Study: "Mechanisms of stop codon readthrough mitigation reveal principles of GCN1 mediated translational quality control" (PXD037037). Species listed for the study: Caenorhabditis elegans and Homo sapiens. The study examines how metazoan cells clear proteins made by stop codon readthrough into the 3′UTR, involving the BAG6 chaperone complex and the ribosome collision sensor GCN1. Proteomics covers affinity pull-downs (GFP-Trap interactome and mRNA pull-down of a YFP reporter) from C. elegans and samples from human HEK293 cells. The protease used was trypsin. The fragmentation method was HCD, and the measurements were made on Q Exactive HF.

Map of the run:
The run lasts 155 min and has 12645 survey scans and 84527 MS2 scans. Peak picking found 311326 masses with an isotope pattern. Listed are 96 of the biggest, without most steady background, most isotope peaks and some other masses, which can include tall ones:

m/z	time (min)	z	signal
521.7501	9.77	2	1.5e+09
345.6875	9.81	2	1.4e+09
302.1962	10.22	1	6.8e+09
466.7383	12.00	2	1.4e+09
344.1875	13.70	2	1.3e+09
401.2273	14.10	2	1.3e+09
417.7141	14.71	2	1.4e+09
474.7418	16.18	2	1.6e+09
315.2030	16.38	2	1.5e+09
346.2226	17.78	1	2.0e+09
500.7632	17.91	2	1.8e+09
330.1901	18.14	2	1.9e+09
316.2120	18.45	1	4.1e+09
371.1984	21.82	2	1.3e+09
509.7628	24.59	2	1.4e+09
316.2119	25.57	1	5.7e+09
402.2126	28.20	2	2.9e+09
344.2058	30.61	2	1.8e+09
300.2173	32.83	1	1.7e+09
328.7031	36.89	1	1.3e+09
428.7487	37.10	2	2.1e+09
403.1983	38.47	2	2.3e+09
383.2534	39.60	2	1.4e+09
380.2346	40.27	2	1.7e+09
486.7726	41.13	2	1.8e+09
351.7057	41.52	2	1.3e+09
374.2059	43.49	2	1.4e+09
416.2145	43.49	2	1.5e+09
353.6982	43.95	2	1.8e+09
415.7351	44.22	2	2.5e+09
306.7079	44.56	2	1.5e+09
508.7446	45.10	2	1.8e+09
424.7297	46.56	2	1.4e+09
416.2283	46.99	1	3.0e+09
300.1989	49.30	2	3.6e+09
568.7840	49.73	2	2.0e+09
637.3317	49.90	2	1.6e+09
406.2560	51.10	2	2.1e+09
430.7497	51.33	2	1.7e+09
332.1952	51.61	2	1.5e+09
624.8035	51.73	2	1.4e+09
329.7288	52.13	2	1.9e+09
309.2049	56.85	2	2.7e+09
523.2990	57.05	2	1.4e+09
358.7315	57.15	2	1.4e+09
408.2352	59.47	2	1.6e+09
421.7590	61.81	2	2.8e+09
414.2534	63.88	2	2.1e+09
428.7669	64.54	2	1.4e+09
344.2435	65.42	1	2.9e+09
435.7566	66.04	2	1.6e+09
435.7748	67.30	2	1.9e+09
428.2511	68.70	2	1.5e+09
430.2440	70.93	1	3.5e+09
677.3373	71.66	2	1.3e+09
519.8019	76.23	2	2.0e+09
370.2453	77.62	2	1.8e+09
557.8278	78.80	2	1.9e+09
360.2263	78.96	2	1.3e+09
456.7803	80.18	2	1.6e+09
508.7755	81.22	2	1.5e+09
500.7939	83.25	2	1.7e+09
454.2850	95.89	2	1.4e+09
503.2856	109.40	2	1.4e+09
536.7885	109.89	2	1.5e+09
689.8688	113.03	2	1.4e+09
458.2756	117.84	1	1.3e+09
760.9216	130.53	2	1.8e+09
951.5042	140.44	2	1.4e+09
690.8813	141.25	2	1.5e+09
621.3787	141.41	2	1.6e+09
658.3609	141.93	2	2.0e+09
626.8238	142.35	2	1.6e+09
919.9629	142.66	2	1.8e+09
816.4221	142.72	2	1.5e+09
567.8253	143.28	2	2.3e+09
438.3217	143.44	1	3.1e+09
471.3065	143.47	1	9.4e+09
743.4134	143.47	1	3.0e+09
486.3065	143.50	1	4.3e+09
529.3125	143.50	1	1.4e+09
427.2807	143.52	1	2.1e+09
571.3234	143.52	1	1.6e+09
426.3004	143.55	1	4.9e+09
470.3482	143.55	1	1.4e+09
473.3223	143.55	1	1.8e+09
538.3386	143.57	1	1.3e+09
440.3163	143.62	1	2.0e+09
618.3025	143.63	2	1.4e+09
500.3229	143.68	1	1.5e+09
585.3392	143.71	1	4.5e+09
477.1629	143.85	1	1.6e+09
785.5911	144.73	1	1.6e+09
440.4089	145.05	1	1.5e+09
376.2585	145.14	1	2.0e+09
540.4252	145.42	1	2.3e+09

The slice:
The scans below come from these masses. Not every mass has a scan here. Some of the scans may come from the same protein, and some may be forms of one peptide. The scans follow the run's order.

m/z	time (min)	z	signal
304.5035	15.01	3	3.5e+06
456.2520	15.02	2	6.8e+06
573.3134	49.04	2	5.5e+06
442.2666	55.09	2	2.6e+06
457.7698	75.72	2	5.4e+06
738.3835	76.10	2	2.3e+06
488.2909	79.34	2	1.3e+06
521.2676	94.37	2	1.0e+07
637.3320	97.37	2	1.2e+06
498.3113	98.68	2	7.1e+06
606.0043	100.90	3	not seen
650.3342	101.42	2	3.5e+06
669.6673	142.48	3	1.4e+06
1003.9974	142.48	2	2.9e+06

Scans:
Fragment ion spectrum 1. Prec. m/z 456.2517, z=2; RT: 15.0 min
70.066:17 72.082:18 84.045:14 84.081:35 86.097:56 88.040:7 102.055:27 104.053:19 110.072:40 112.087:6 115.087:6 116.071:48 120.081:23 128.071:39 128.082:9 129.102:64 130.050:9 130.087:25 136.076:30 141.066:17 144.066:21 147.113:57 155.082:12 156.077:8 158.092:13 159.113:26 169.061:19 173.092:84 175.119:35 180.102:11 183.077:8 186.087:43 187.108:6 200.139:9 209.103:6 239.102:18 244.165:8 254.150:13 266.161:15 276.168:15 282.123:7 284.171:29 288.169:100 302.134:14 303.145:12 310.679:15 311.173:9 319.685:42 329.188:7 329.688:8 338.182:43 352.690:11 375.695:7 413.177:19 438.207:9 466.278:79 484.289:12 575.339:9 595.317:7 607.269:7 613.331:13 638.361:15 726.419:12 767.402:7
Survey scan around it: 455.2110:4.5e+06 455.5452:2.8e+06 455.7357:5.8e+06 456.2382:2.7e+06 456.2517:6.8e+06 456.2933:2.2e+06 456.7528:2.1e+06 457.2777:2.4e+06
Suggested sequence: ANLETVHK (0.99)
Annotation:
70.066 17 unknown
72.082 18 imm. V
84.045 14 imm. E-H2O
84.081 35 imm. K-NH3
86.097 56 imm. L/I
88.040 7 unknown
102.055 27 imm. E
104.053 19 unknown
110.072 40 imm. H
112.087 6 unknown
115.087 6 unknown
116.071 48 unknown
120.081 23 unknown
128.071 39 unknown
128.082 9 unknown
129.102 64 y1-H2O+
130.050 9 unknown
130.087 25 y1-NH3+
136.076 30 unknown
141.066 17 unknown
144.066 21 unknown
147.113 57 y1+
155.082 12 unknown
156.077 8 unknown
158.092 13 a2+
159.113 26 unknown
169.061 19 b2-NH3+
173.092 84 unknown
175.119 35 unknown
180.102 11 unknown
183.077 8 unknown
186.087 43 b2+
187.108 6 unknown
200.139 9 unknown
209.103 6 unknown
239.102 18 unknown
244.165 8 unknown
254.150 13 unknown
266.161 15 y2-H2O+
276.168 15 unknown
282.123 7 unknown
284.171 29 y2+
288.169 100 unknown
302.134 14 unknown
303.145 12 unknown
310.679 15 unknown
311.173 9 unknown
319.685 42 unknown
329.188 7 unknown
329.688 8 unknown
338.182 43 int(TVH)
352.690 11 unknown
375.695 7 unknown
413.177 19 unknown
438.207 9 unknown
466.278 79 y4-H2O+
484.289 12 y4+
575.339 9 unknown
595.317 7 y5-H2O+
607.269 7 unknown
613.331 13 y5+
638.361 15 unknown
726.419 12 y6+
767.402 7 unknown

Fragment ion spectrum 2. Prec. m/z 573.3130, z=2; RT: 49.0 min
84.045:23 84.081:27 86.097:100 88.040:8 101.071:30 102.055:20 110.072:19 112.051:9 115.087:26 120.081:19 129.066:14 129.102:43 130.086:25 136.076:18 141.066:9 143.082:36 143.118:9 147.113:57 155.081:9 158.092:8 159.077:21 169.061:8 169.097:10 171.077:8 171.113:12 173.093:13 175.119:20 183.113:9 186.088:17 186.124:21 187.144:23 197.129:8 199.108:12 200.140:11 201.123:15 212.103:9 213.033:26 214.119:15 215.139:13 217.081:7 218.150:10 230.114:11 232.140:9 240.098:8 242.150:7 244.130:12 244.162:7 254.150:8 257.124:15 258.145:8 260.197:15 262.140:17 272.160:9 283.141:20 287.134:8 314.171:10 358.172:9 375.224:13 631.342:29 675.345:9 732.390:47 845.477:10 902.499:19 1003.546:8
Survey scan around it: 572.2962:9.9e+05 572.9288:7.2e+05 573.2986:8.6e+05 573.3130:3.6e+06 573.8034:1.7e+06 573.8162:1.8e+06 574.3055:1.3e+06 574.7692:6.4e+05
Suggested sequence: AATGLTGAQLDK (0.99)
Annotation:
84.045 23 imm. Q-NH3
84.081 27 imm. K-NH3
86.097 100 imm. L/I
88.040 8 imm. D
101.071 30 imm. Q
102.055 20 unknown
110.072 19 unknown
112.051 9 unknown
115.087 26 a2+
120.081 19 unknown
129.066 14 unknown
129.102 43 y1-H2O+
130.086 25 y1-NH3+
136.076 18 unknown
141.066 9 unknown
143.082 36 b2+
143.118 9 unknown
147.113 57 y1+
155.081 9 unknown
158.092 8 unknown
159.077 21 unknown
169.061 8 unknown
169.097 10 unknown
171.077 8 unknown
171.113 12 unknown
173.093 13 unknown
175.119 20 unknown
183.113 9 unknown
186.088 17 unknown
186.124 21 unknown
187.144 23 unknown
197.129 8 unknown
199.108 12 unknown
200.140 11 unknown
201.123 15 unknown
212.103 9 int(ATG-H2O)
213.033 26 unknown
214.119 15 unknown
215.139 13 unknown
217.081 7 unknown
218.150 10 unknown
230.114 11 int(ATG)
232.140 9 unknown
240.098 8 unknown
242.150 7 unknown
244.130 12 b3+
244.162 7 unknown
254.150 8 int(TGL-H2O)
257.124 15 int(GAQ)
258.145 8 unknown
260.197 15 unknown
262.140 17 y2+
272.160 9 int(TGL)
283.141 20 b4-H2O+
287.134 8 unknown
314.171 10 unknown
358.172 9 int(TGAQ)
375.224 13 y3+
631.342 29 y6+
675.345 9 unknown
732.390 47 y7+
845.477 10 y8+
902.499 19 y9+
1003.546 8 y10+

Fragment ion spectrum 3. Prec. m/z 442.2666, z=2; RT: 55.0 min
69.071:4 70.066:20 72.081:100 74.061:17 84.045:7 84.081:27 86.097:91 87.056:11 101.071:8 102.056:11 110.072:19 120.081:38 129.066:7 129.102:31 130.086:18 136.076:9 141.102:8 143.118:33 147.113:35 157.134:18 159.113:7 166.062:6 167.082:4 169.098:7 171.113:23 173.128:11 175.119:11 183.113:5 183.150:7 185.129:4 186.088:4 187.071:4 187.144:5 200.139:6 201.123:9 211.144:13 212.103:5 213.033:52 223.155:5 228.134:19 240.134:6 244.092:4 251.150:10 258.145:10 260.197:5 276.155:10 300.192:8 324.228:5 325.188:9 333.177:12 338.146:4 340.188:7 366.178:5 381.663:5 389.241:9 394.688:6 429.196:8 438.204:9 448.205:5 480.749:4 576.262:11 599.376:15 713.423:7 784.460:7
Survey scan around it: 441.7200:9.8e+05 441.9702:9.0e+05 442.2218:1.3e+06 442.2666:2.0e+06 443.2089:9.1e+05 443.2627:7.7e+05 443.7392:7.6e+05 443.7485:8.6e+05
Suggested sequence: VANPLIEK (0.90)
Annotation:
69.071 4 unknown
70.066 20 imm. P
72.081 100 imm. V
74.061 17 unknown
84.045 7 imm. E-H2O
84.081 27 imm. K-NH3
86.097 91 imm. L/I
87.056 11 imm. N
101.071 8 unknown
102.056 11 imm. E
110.072 19 unknown
120.081 38 unknown
129.066 7 unknown
129.102 31 y1-H2O+
130.086 18 y1-NH3+
136.076 9 unknown
141.102 8 unknown
143.118 33 a2+
147.113 35 y1+
157.134 18 unknown
159.113 7 unknown
166.062 6 unknown
167.082 4 unknown
169.098 7 unknown
171.113 23 b2+
173.128 11 unknown
175.119 11 unknown
183.113 5 unknown
183.150 7 int(PL-CO)
185.129 4 unknown
186.088 4 int(AN)
187.071 4 unknown
187.144 5 unknown
200.139 6 unknown
201.123 9 unknown
211.144 13 int(PL)
212.103 5 int(NP)
213.033 52 unknown
223.155 5 unknown
228.134 19 unknown
240.134 6 unknown
244.092 4 unknown
251.150 10 unknown
258.145 10 y2-H2O+
260.197 5 unknown
276.155 10 y2+
300.192 8 y5++
324.228 5 int(PLI)
325.188 9 int(NPL)
333.177 12 unknown
338.146 4 unknown
340.188 7 unknown
366.178 5 unknown
381.663 5 unknown
389.241 9 y3+
394.688 6 unknown
429.196 8 unknown
438.204 9 unknown
448.205 5 unknown
480.749 4 unknown
576.262 11 unknown
599.376 15 y5+
713.423 7 y6+
784.460 7 y7+
Likely also present: LHDLHGDSITVGADGEK [z=4] - b2+ 251.150 | y3+ 333.177 | b3+ 366.178 | y4+ 448.205 | y6+ 576.262

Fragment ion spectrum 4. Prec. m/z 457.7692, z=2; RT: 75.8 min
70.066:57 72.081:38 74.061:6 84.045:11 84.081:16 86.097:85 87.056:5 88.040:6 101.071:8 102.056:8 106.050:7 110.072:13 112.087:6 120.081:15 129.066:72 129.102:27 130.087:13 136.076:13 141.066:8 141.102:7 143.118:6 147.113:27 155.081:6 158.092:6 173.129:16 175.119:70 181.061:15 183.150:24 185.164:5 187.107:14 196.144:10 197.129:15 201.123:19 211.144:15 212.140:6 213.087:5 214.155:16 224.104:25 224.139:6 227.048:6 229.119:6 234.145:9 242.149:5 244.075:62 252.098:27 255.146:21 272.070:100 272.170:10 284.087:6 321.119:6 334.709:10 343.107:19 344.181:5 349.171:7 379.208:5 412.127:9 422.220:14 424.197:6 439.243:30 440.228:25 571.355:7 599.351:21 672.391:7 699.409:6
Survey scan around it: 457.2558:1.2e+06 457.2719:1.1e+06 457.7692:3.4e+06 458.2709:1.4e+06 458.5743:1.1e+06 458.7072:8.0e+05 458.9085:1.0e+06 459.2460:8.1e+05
Suggested sequence: QLPIIDSK isolated at M+1 (0.40)
Annotation:
70.066 57 imm. P
72.081 38 unknown
74.061 6 unknown
84.045 11 imm. Q-NH3
84.081 16 imm. K-NH3
86.097 85 imm. L/I
87.056 5 unknown
88.040 6 imm. D
101.071 8 a1+
102.056 8 unknown
106.050 7 unknown
110.072 13 unknown
112.087 6 unknown
120.081 15 unknown
129.066 72 unknown
129.102 27 y1-H2O+
130.087 13 y1-NH3+
136.076 13 unknown
141.066 8 unknown
141.102 7 unknown
143.118 6 unknown
147.113 27 y1+
155.081 6 unknown
158.092 6 unknown
173.129 16 unknown
175.119 70 unknown
181.061 15 unknown
183.150 24 unknown
185.164 5 unknown
187.107 14 unknown
196.144 10 unknown
197.129 15 unknown
201.123 19 unknown
211.144 15 unknown
212.140 6 unknown
213.087 5 unknown
214.155 16 a2+
224.104 25 unknown
224.139 6 b2-H2O+
227.048 6 unknown
229.119 6 unknown
234.145 9 y2+
242.149 5 b2+
244.075 62 unknown
252.098 27 unknown
255.146 21 unknown
272.070 100 unknown
272.170 10 unknown
284.087 6 unknown
321.119 6 unknown
334.709 10 unknown
343.107 19 unknown
344.181 5 unknown
349.171 7 y3+
379.208 5 unknown
412.127 9 unknown
422.220 14 unknown
424.197 6 unknown
439.243 30 unknown
440.228 25 unknown
571.355 7 unknown
599.351 21 unknown
672.391 7 y6+
699.409 6 unknown

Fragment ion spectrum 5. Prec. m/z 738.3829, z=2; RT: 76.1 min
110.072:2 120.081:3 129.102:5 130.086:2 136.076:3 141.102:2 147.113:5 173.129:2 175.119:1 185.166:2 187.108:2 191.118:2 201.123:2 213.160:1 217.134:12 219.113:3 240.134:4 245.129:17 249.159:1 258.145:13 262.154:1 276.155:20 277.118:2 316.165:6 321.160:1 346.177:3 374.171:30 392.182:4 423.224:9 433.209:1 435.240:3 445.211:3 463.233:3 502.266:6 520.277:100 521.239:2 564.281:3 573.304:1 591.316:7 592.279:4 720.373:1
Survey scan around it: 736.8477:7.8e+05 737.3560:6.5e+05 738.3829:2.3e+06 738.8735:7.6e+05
Suggested sequence: unassigned

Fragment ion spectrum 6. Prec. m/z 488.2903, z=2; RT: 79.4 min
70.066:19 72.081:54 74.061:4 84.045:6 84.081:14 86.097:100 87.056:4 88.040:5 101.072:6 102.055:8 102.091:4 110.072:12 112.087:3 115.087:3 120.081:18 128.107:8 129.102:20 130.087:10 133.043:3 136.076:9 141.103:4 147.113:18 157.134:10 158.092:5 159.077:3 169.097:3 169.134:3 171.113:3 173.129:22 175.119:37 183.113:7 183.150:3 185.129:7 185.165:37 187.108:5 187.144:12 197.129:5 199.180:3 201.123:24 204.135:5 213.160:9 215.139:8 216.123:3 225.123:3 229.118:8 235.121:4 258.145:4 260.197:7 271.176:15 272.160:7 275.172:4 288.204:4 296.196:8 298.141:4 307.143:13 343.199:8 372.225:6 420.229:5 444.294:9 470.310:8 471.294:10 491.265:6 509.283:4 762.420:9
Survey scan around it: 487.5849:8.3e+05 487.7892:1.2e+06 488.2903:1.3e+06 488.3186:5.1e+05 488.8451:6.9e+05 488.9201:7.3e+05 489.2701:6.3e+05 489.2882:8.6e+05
Suggested sequence: VISAIALC(cam)K isolated at M+1 (0.65)
Annotation:
70.066 19 unknown
72.081 54 imm. V
74.061 4 unknown
84.045 6 unknown
84.081 14 imm. K-NH3
86.097 100 imm. L/I
87.056 4 unknown
88.040 5 unknown
101.072 6 unknown
102.055 8 unknown
102.091 4 unknown
110.072 12 unknown
112.087 3 unknown
115.087 3 unknown
120.081 18 unknown
128.107 8 unknown
129.102 20 y1-H2O+
130.087 10 y1-NH3+
133.043 3 imm. C(cam)
136.076 9 unknown
141.103 4 unknown
147.113 18 y1+
157.134 10 unknown
158.092 5 unknown
159.077 3 unknown
169.097 3 unknown
169.134 3 unknown
171.113 3 unknown
173.129 22 unknown
175.119 37 unknown
183.113 7 unknown
183.150 3 unknown
185.129 7 unknown
185.165 37 a2+
187.108 5 unknown
187.144 12 unknown
197.129 5 unknown
199.180 3 unknown
201.123 24 unknown
204.135 5 unknown
213.160 9 b2+
215.139 8 unknown
216.123 3 unknown
225.123 3 unknown
229.118 8 unknown
235.121 4 unknown
258.145 4 unknown
260.197 7 unknown
271.176 15 unknown
272.160 7 int(ISA)
275.172 4 unknown
288.204 4 unknown
296.196 8 unknown
298.141 4 unknown
307.143 13 y2+
343.199 8 int(SAIA)
372.225 6 unknown
420.229 5 y3+
444.294 9 unknown
470.310 8 unknown
471.294 10 unknown
491.265 6 y4+
509.283 4 unknown
762.420 9 y7+

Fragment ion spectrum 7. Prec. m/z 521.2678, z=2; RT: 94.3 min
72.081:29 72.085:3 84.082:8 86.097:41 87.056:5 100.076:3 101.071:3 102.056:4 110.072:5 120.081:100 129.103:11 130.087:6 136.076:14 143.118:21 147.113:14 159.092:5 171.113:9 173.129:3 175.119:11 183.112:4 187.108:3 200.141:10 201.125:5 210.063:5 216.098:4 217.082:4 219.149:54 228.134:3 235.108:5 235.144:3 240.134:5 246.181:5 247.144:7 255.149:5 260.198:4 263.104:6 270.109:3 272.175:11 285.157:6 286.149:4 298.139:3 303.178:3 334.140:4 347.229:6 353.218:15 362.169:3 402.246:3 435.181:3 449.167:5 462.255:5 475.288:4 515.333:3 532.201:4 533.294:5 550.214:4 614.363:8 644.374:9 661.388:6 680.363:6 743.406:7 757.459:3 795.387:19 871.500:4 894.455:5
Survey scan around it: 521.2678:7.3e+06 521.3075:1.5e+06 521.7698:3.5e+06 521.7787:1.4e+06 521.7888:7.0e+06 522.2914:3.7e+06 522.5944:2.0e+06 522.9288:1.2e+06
Suggested sequence: FVDFADTVK (0.99)
Annotation:
72.081 29 imm. V
72.085 3 unknown
84.082 8 imm. K-NH3
86.097 41 unknown
87.056 5 unknown
100.076 3 unknown
101.071 3 unknown
102.056 4 unknown
110.072 5 unknown
120.081 100 imm. F
129.103 11 y1-H2O+
130.087 6 y1-NH3+
136.076 14 unknown
143.118 21 unknown
147.113 14 y1+
159.092 5 unknown
171.113 9 unknown
173.129 3 int(TV-CO)
175.119 11 unknown
183.112 4 int(TV-H2O)
187.108 3 unknown
200.141 10 unknown
201.125 5 int(TV)
210.063 5 unknown
216.098 4 unknown
217.082 4 int(DT)
219.149 54 a2+
228.134 3 unknown
235.108 5 int(DF-CO)
235.144 3 unknown
240.134 5 unknown
246.181 5 y2+
247.144 7 b2+
255.149 5 unknown
260.198 4 unknown
263.104 6 int(DF)
270.109 3 unknown
272.175 11 unknown
285.157 6 unknown
286.149 4 unknown
298.139 3 unknown
303.178 3 unknown
334.140 4 int(DFA)
347.229 6 y3+
353.218 15 unknown
362.169 3 b3+
402.246 3 unknown
435.181 3 unknown
449.167 5 int(DFAD)
462.255 5 y4+
475.288 4 unknown
515.333 3 unknown
532.201 4 unknown
533.294 5 y5+
550.214 4 unknown
614.363 8 unknown
644.374 9 unknown
661.388 6 unknown
680.363 6 y6+
743.406 7 unknown
757.459 3 unknown
795.387 19 y7+
871.500 4 unknown
894.455 5 y8+

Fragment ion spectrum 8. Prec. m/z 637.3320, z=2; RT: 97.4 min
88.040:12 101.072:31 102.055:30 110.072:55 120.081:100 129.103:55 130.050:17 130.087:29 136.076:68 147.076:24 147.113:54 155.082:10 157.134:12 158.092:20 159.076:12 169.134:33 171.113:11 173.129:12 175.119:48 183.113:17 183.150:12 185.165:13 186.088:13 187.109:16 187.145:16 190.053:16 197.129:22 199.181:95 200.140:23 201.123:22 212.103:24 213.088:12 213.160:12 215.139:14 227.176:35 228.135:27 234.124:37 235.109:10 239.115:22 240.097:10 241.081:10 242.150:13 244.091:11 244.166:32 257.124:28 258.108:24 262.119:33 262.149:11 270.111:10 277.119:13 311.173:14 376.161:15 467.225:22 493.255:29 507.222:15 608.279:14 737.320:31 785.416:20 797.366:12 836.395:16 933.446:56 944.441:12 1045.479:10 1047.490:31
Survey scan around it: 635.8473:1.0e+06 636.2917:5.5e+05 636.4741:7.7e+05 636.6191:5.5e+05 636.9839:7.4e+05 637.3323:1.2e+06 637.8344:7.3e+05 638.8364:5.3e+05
Suggested sequence: LINPVEDNFGR (0.99)
Annotation:
88.040 12 imm. D
101.072 31 unknown
102.055 30 imm. E
110.072 55 unknown
120.081 100 imm. F
129.103 55 unknown
130.050 17 unknown
130.087 29 unknown
136.076 68 unknown
147.076 24 unknown
147.113 54 unknown
155.082 10 unknown
157.134 12 unknown
158.092 20 y1-NH3+
159.076 12 unknown
169.134 33 unknown
171.113 11 unknown
173.129 12 unknown
175.119 48 y1+
183.113 17 unknown
183.150 12 unknown
185.165 13 unknown
186.088 13 unknown
187.109 16 unknown
187.145 16 unknown
190.053 16 unknown
197.129 22 unknown
199.181 95 a2+
200.140 23 unknown
201.123 22 unknown
212.103 24 unknown
213.088 12 unknown
213.160 12 unknown
215.139 14 unknown
227.176 35 b2+
228.135 27 unknown
234.124 37 unknown
235.109 10 unknown
239.115 22 unknown
240.097 10 unknown
241.081 10 unknown
242.150 13 unknown
244.091 11 unknown
244.166 32 unknown
257.124 28 unknown
258.108 24 unknown
262.119 33 unknown
262.149 11 unknown
270.111 10 unknown
277.119 13 unknown
311.173 14 int(NPV)
376.161 15 unknown
467.225 22 y8++
493.255 29 y4+
507.222 15 unknown
608.279 14 y5+
737.320 31 y6+
785.416 20 unknown
797.366 12 unknown
836.395 16 y7+
933.446 56 y8+
944.441 12 unknown
1045.479 10 unknown
1047.490 31 y9+

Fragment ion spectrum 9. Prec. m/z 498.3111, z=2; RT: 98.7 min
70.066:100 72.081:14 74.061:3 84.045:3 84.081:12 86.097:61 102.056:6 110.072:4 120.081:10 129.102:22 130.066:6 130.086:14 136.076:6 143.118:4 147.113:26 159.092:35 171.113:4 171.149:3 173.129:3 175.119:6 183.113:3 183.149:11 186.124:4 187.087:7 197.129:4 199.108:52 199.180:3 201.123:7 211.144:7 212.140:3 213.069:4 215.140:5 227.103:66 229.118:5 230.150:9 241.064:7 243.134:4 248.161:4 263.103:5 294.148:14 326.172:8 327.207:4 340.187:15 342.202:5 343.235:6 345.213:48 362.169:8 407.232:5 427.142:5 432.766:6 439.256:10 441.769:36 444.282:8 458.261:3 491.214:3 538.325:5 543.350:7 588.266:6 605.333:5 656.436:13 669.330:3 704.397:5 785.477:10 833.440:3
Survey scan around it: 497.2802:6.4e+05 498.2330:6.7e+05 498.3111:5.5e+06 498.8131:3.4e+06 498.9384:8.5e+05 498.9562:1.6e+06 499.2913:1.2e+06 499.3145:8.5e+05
Suggested sequence: LPEIVVPTK (0.99)
Annotation:
70.066 100 imm. P
72.081 14 imm. V
74.061 3 imm. T
84.045 3 imm. E-H2O
84.081 12 imm. K-NH3
86.097 61 imm. L/I
102.056 6 imm. E
110.072 4 unknown
120.081 10 unknown
129.102 22 y1-H2O+
130.066 6 unknown
130.086 14 y1-NH3+
136.076 6 unknown
143.118 4 unknown
147.113 26 y1+
159.092 35 unknown
171.113 4 int(PT-CO)
171.149 3 unknown
173.129 3 unknown
175.119 6 unknown
183.113 3 unknown
183.149 11 a2+
186.124 4 unknown
187.087 7 unknown
197.129 4 int(VP)
199.108 52 int(PT)
199.180 3 unknown
201.123 7 unknown
211.144 7 b2+
212.140 3 unknown
213.069 4 unknown
215.140 5 int(EI-CO)
227.103 66 int(PE)
229.118 5 unknown
230.150 9 y2-H2O+
241.064 7 unknown
243.134 4 int(EI)
248.161 4 y2+
263.103 5 unknown
294.148 14 unknown
326.172 8 unknown
327.207 4 unknown
340.187 15 b3+
342.202 5 int(EIV)
343.235 6 unknown
345.213 48 y3+
362.169 8 unknown
407.232 5 unknown
427.142 5 unknown
432.766 6 y8-H2O++
439.256 10 int(PEIV)
441.769 36 y8++
444.282 8 y4+
458.261 3 unknown
491.214 3 unknown
538.325 5 int(PEIVV)
543.350 7 y5+
588.266 6 unknown
605.333 5 unknown
656.436 13 y6+
669.330 3 unknown
704.397 5 unknown
785.477 10 y7+
833.440 3 unknown

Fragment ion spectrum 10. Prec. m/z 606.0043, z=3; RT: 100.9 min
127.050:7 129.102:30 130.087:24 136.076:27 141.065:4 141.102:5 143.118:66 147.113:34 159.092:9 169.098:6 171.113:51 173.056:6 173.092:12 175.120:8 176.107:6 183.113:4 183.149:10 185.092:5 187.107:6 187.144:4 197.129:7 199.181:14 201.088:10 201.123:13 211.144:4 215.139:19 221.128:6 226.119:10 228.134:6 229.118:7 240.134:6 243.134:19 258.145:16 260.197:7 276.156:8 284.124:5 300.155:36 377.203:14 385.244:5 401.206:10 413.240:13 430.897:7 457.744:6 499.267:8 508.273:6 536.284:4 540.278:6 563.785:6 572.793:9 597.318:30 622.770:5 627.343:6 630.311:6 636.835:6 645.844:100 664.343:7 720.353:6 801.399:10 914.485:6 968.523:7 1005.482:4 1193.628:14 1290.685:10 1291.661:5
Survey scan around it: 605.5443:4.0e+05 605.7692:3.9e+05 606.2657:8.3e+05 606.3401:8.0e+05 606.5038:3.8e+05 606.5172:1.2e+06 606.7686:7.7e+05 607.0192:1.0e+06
Suggested sequence: AVELLPPQNVQHLTEK (0.99)
Annotation:
127.050 7 unknown
129.102 30 y1-H2O+
130.087 24 y1-NH3+
136.076 27 unknown
141.065 4 unknown
141.102 5 unknown
143.118 66 a2+
147.113 34 y1+
159.092 9 unknown
169.098 6 unknown
171.113 51 b2+
173.056 6 unknown
173.092 12 unknown
175.120 8 unknown
176.107 6 unknown
183.113 4 unknown
183.149 10 int(LP-CO)
185.092 5 unknown
187.107 6 unknown
187.144 4 int(LT-CO)
197.129 7 int(LT-H2O)
199.181 14 unknown
201.088 10 unknown
201.123 13 int(VE-CO)
211.144 4 int(LP)
215.139 19 int(LT)
221.128 6 unknown
226.119 10 int(PQ)
228.134 6 int(VQ)
229.118 7 int(VE)
240.134 6 unknown
243.134 19 int(EL)
258.145 16 y2-H2O+
260.197 7 unknown
276.156 8 y2+
284.124 5 unknown
300.155 36 b3+
377.203 14 y3+
385.244 5 a4+
401.206 10 unknown
413.240 13 b4+
430.897 7 unknown
457.744 6 unknown
499.267 8 unknown
508.273 6 unknown
536.284 4 int(PPQNV)
540.278 6 y9-NH3++
563.785 6 unknown
572.793 9 unknown
597.318 30 y10++
622.770 5 unknown
627.343 6 y5+
630.311 6 unknown
636.835 6 y11-H2O++
645.844 100 y11++
664.343 7 int(PPQNVQ)
720.353 6 unknown
801.399 10 unknown
914.485 6 unknown
968.523 7 y8+
1005.482 4 unknown
1193.628 14 y10+
1290.685 10 y11+
1291.661 5 unknown

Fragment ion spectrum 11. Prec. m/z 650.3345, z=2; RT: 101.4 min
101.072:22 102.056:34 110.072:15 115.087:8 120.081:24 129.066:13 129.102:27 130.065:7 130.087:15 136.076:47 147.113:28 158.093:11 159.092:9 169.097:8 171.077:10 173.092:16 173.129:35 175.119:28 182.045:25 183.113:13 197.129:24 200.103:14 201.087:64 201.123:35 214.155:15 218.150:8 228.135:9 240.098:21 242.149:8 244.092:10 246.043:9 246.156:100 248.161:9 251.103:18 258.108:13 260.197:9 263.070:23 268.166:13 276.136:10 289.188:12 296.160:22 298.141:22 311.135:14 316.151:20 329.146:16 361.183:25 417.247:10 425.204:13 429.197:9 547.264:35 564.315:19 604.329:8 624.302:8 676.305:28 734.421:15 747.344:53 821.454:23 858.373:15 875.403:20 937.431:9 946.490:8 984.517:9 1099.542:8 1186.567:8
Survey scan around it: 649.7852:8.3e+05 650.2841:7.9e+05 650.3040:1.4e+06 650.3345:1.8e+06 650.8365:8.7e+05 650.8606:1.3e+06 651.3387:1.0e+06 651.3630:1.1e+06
Suggested sequence: LSDYSGIFQAAK (0.99)
Annotation:
101.072 22 imm. Q
102.056 34 unknown
110.072 15 unknown
115.087 8 unknown
120.081 24 imm. F
129.066 13 unknown
129.102 27 y1-H2O+
130.065 7 unknown
130.087 15 y1-NH3+
136.076 47 imm. Y
147.113 28 y1+
158.093 11 unknown
159.092 9 unknown
169.097 8 unknown
171.077 10 unknown
173.092 16 unknown
173.129 35 a2+
175.119 28 unknown
182.045 25 unknown
183.113 13 b2-H2O+
197.129 24 unknown
200.103 14 unknown
201.087 64 unknown
201.123 35 b2+
214.155 15 unknown
218.150 8 y2+
228.135 9 unknown
240.098 21 unknown
242.149 8 unknown
244.092 10 unknown
246.043 9 unknown
246.156 100 unknown
248.161 9 unknown
251.103 18 unknown
258.108 13 unknown
260.197 9 unknown
263.070 23 unknown
268.166 13 unknown
276.136 10 unknown
289.188 12 y3+
296.160 22 unknown
298.141 22 b3-H2O+
311.135 14 unknown
316.151 20 b3+
329.146 16 unknown
361.183 25 unknown
417.247 10 y4+
425.204 13 unknown
429.197 9 unknown
547.264 35 unknown
564.315 19 y5+
604.329 8 unknown
624.302 8 unknown
676.305 28 unknown
734.421 15 y7+
747.344 53 unknown
821.454 23 y8+
858.373 15 unknown
875.403 20 unknown
937.431 9 unknown
946.490 8 unknown
984.517 9 y9+
1099.542 8 y10+
1186.567 8 y11+

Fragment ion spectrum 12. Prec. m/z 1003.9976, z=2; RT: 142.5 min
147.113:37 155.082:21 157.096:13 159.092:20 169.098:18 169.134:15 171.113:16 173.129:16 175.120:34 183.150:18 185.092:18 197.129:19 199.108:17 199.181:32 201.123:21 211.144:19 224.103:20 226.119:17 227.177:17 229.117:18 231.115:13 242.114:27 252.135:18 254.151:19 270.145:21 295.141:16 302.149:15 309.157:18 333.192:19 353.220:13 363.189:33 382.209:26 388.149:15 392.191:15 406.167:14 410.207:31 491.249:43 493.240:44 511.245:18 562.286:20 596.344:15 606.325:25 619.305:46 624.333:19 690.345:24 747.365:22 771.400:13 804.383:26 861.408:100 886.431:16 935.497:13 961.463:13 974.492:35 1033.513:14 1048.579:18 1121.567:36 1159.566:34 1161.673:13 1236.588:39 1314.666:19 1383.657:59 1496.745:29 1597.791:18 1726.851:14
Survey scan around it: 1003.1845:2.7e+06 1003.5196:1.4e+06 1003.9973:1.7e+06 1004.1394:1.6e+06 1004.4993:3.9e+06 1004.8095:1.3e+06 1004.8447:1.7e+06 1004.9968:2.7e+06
Suggested sequence: PSGPATLFDFIGGGAGAGASEK (0.99)
Annotation:
147.113 37 y1+
155.082 21 int(GP)
157.096 13 a2+
159.092 20 unknown
169.098 18 int(PA)
169.134 15 unknown
171.113 16 int(IG)
173.129 16 unknown
175.120 34 unknown
183.150 18 unknown
185.092 18 b2+
197.129 19 unknown
199.108 17 unknown
199.181 32 unknown
201.123 21 unknown
211.144 19 unknown
224.103 20 b3-H2O+
226.119 17 int(GPA)
227.177 17 unknown
229.117 18 unknown
231.115 13 unknown
242.114 27 b3+
252.135 18 int(PAT-H2O)
254.151 19 unknown
270.145 21 int(PAT)
295.141 16 unknown
302.149 15 unknown
309.157 18 unknown
333.192 19 unknown
353.220 13 unknown
363.189 33 y3+
382.209 26 a5+
388.149 15 unknown
392.191 15 b5-H2O+
406.167 14 unknown
410.207 31 b5+
491.249 43 y5+
493.240 44 b6-H2O+
511.245 18 unknown
562.286 20 y6+
596.344 15 a7+
606.325 25 b7-H2O+
619.305 46 y7+
624.333 19 b7+
690.345 24 y8+
747.365 22 y9+
771.400 13 b8+
804.383 26 y10+
861.408 100 y11+
886.431 16 b9+
935.497 13 unknown
961.463 13 unknown
974.492 35 y12+
1033.513 14 unknown
1048.579 18 unknown
1121.567 36 y13+
1159.566 34 unknown
1161.673 13 unknown
1236.588 39 y14+
1314.666 19 unknown
1383.657 59 y15+
1496.745 29 y16+
1597.791 18 y17+
1726.851 14 unknown

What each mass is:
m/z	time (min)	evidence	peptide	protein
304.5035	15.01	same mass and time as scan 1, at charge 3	ANLETVHK	moa-1
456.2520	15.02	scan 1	ANLETVHK	moa-1
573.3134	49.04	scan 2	AATGLTGAQLDK	moa-1
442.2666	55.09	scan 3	VANPLIEK	moa-1
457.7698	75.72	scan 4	QLPIIDSK isolated at M+1 (only a guess)	moa-1, if the peptide is right
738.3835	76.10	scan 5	not assigned	-
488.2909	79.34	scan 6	VISAIALC(cam)K isolated at M+1 (uncertain)	moa-1, if the peptide is right
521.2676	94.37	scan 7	FVDFADTVK	moa-1
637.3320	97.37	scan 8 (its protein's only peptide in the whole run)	LINPVEDNFGR	mlt-7 (rests on one peptide)
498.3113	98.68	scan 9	LPEIVVPTK	moa-1
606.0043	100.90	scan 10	AVELLPPQNVQHLTEK	tdrd-3
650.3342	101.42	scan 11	LSDYSGIFQAAK	moa-1
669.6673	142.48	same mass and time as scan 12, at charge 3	PSGPATLFDFIGGGAGAGASEK	tdrd-3
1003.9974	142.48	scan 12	PSGPATLFDFIGGGAGAGASEK	tdrd-3

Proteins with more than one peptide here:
- Scans 1, 2, 3, 7, 9 and 11: 6 peptides of WSN domain-containing protein (moa-1, C3JXD8). These scans cover residues 251-258, 372-380, 664-675, 705-716, 901-908 and 1200-1208 of its 1238 residues. Scans 4 and 6 may belong here too.
- Scans 10 and 12: 2 peptides of Survival of motor neuron-related-splicing factor 30 (tdrd-3, Q965Q9). These scans cover residues 291-328 of its 605 residues.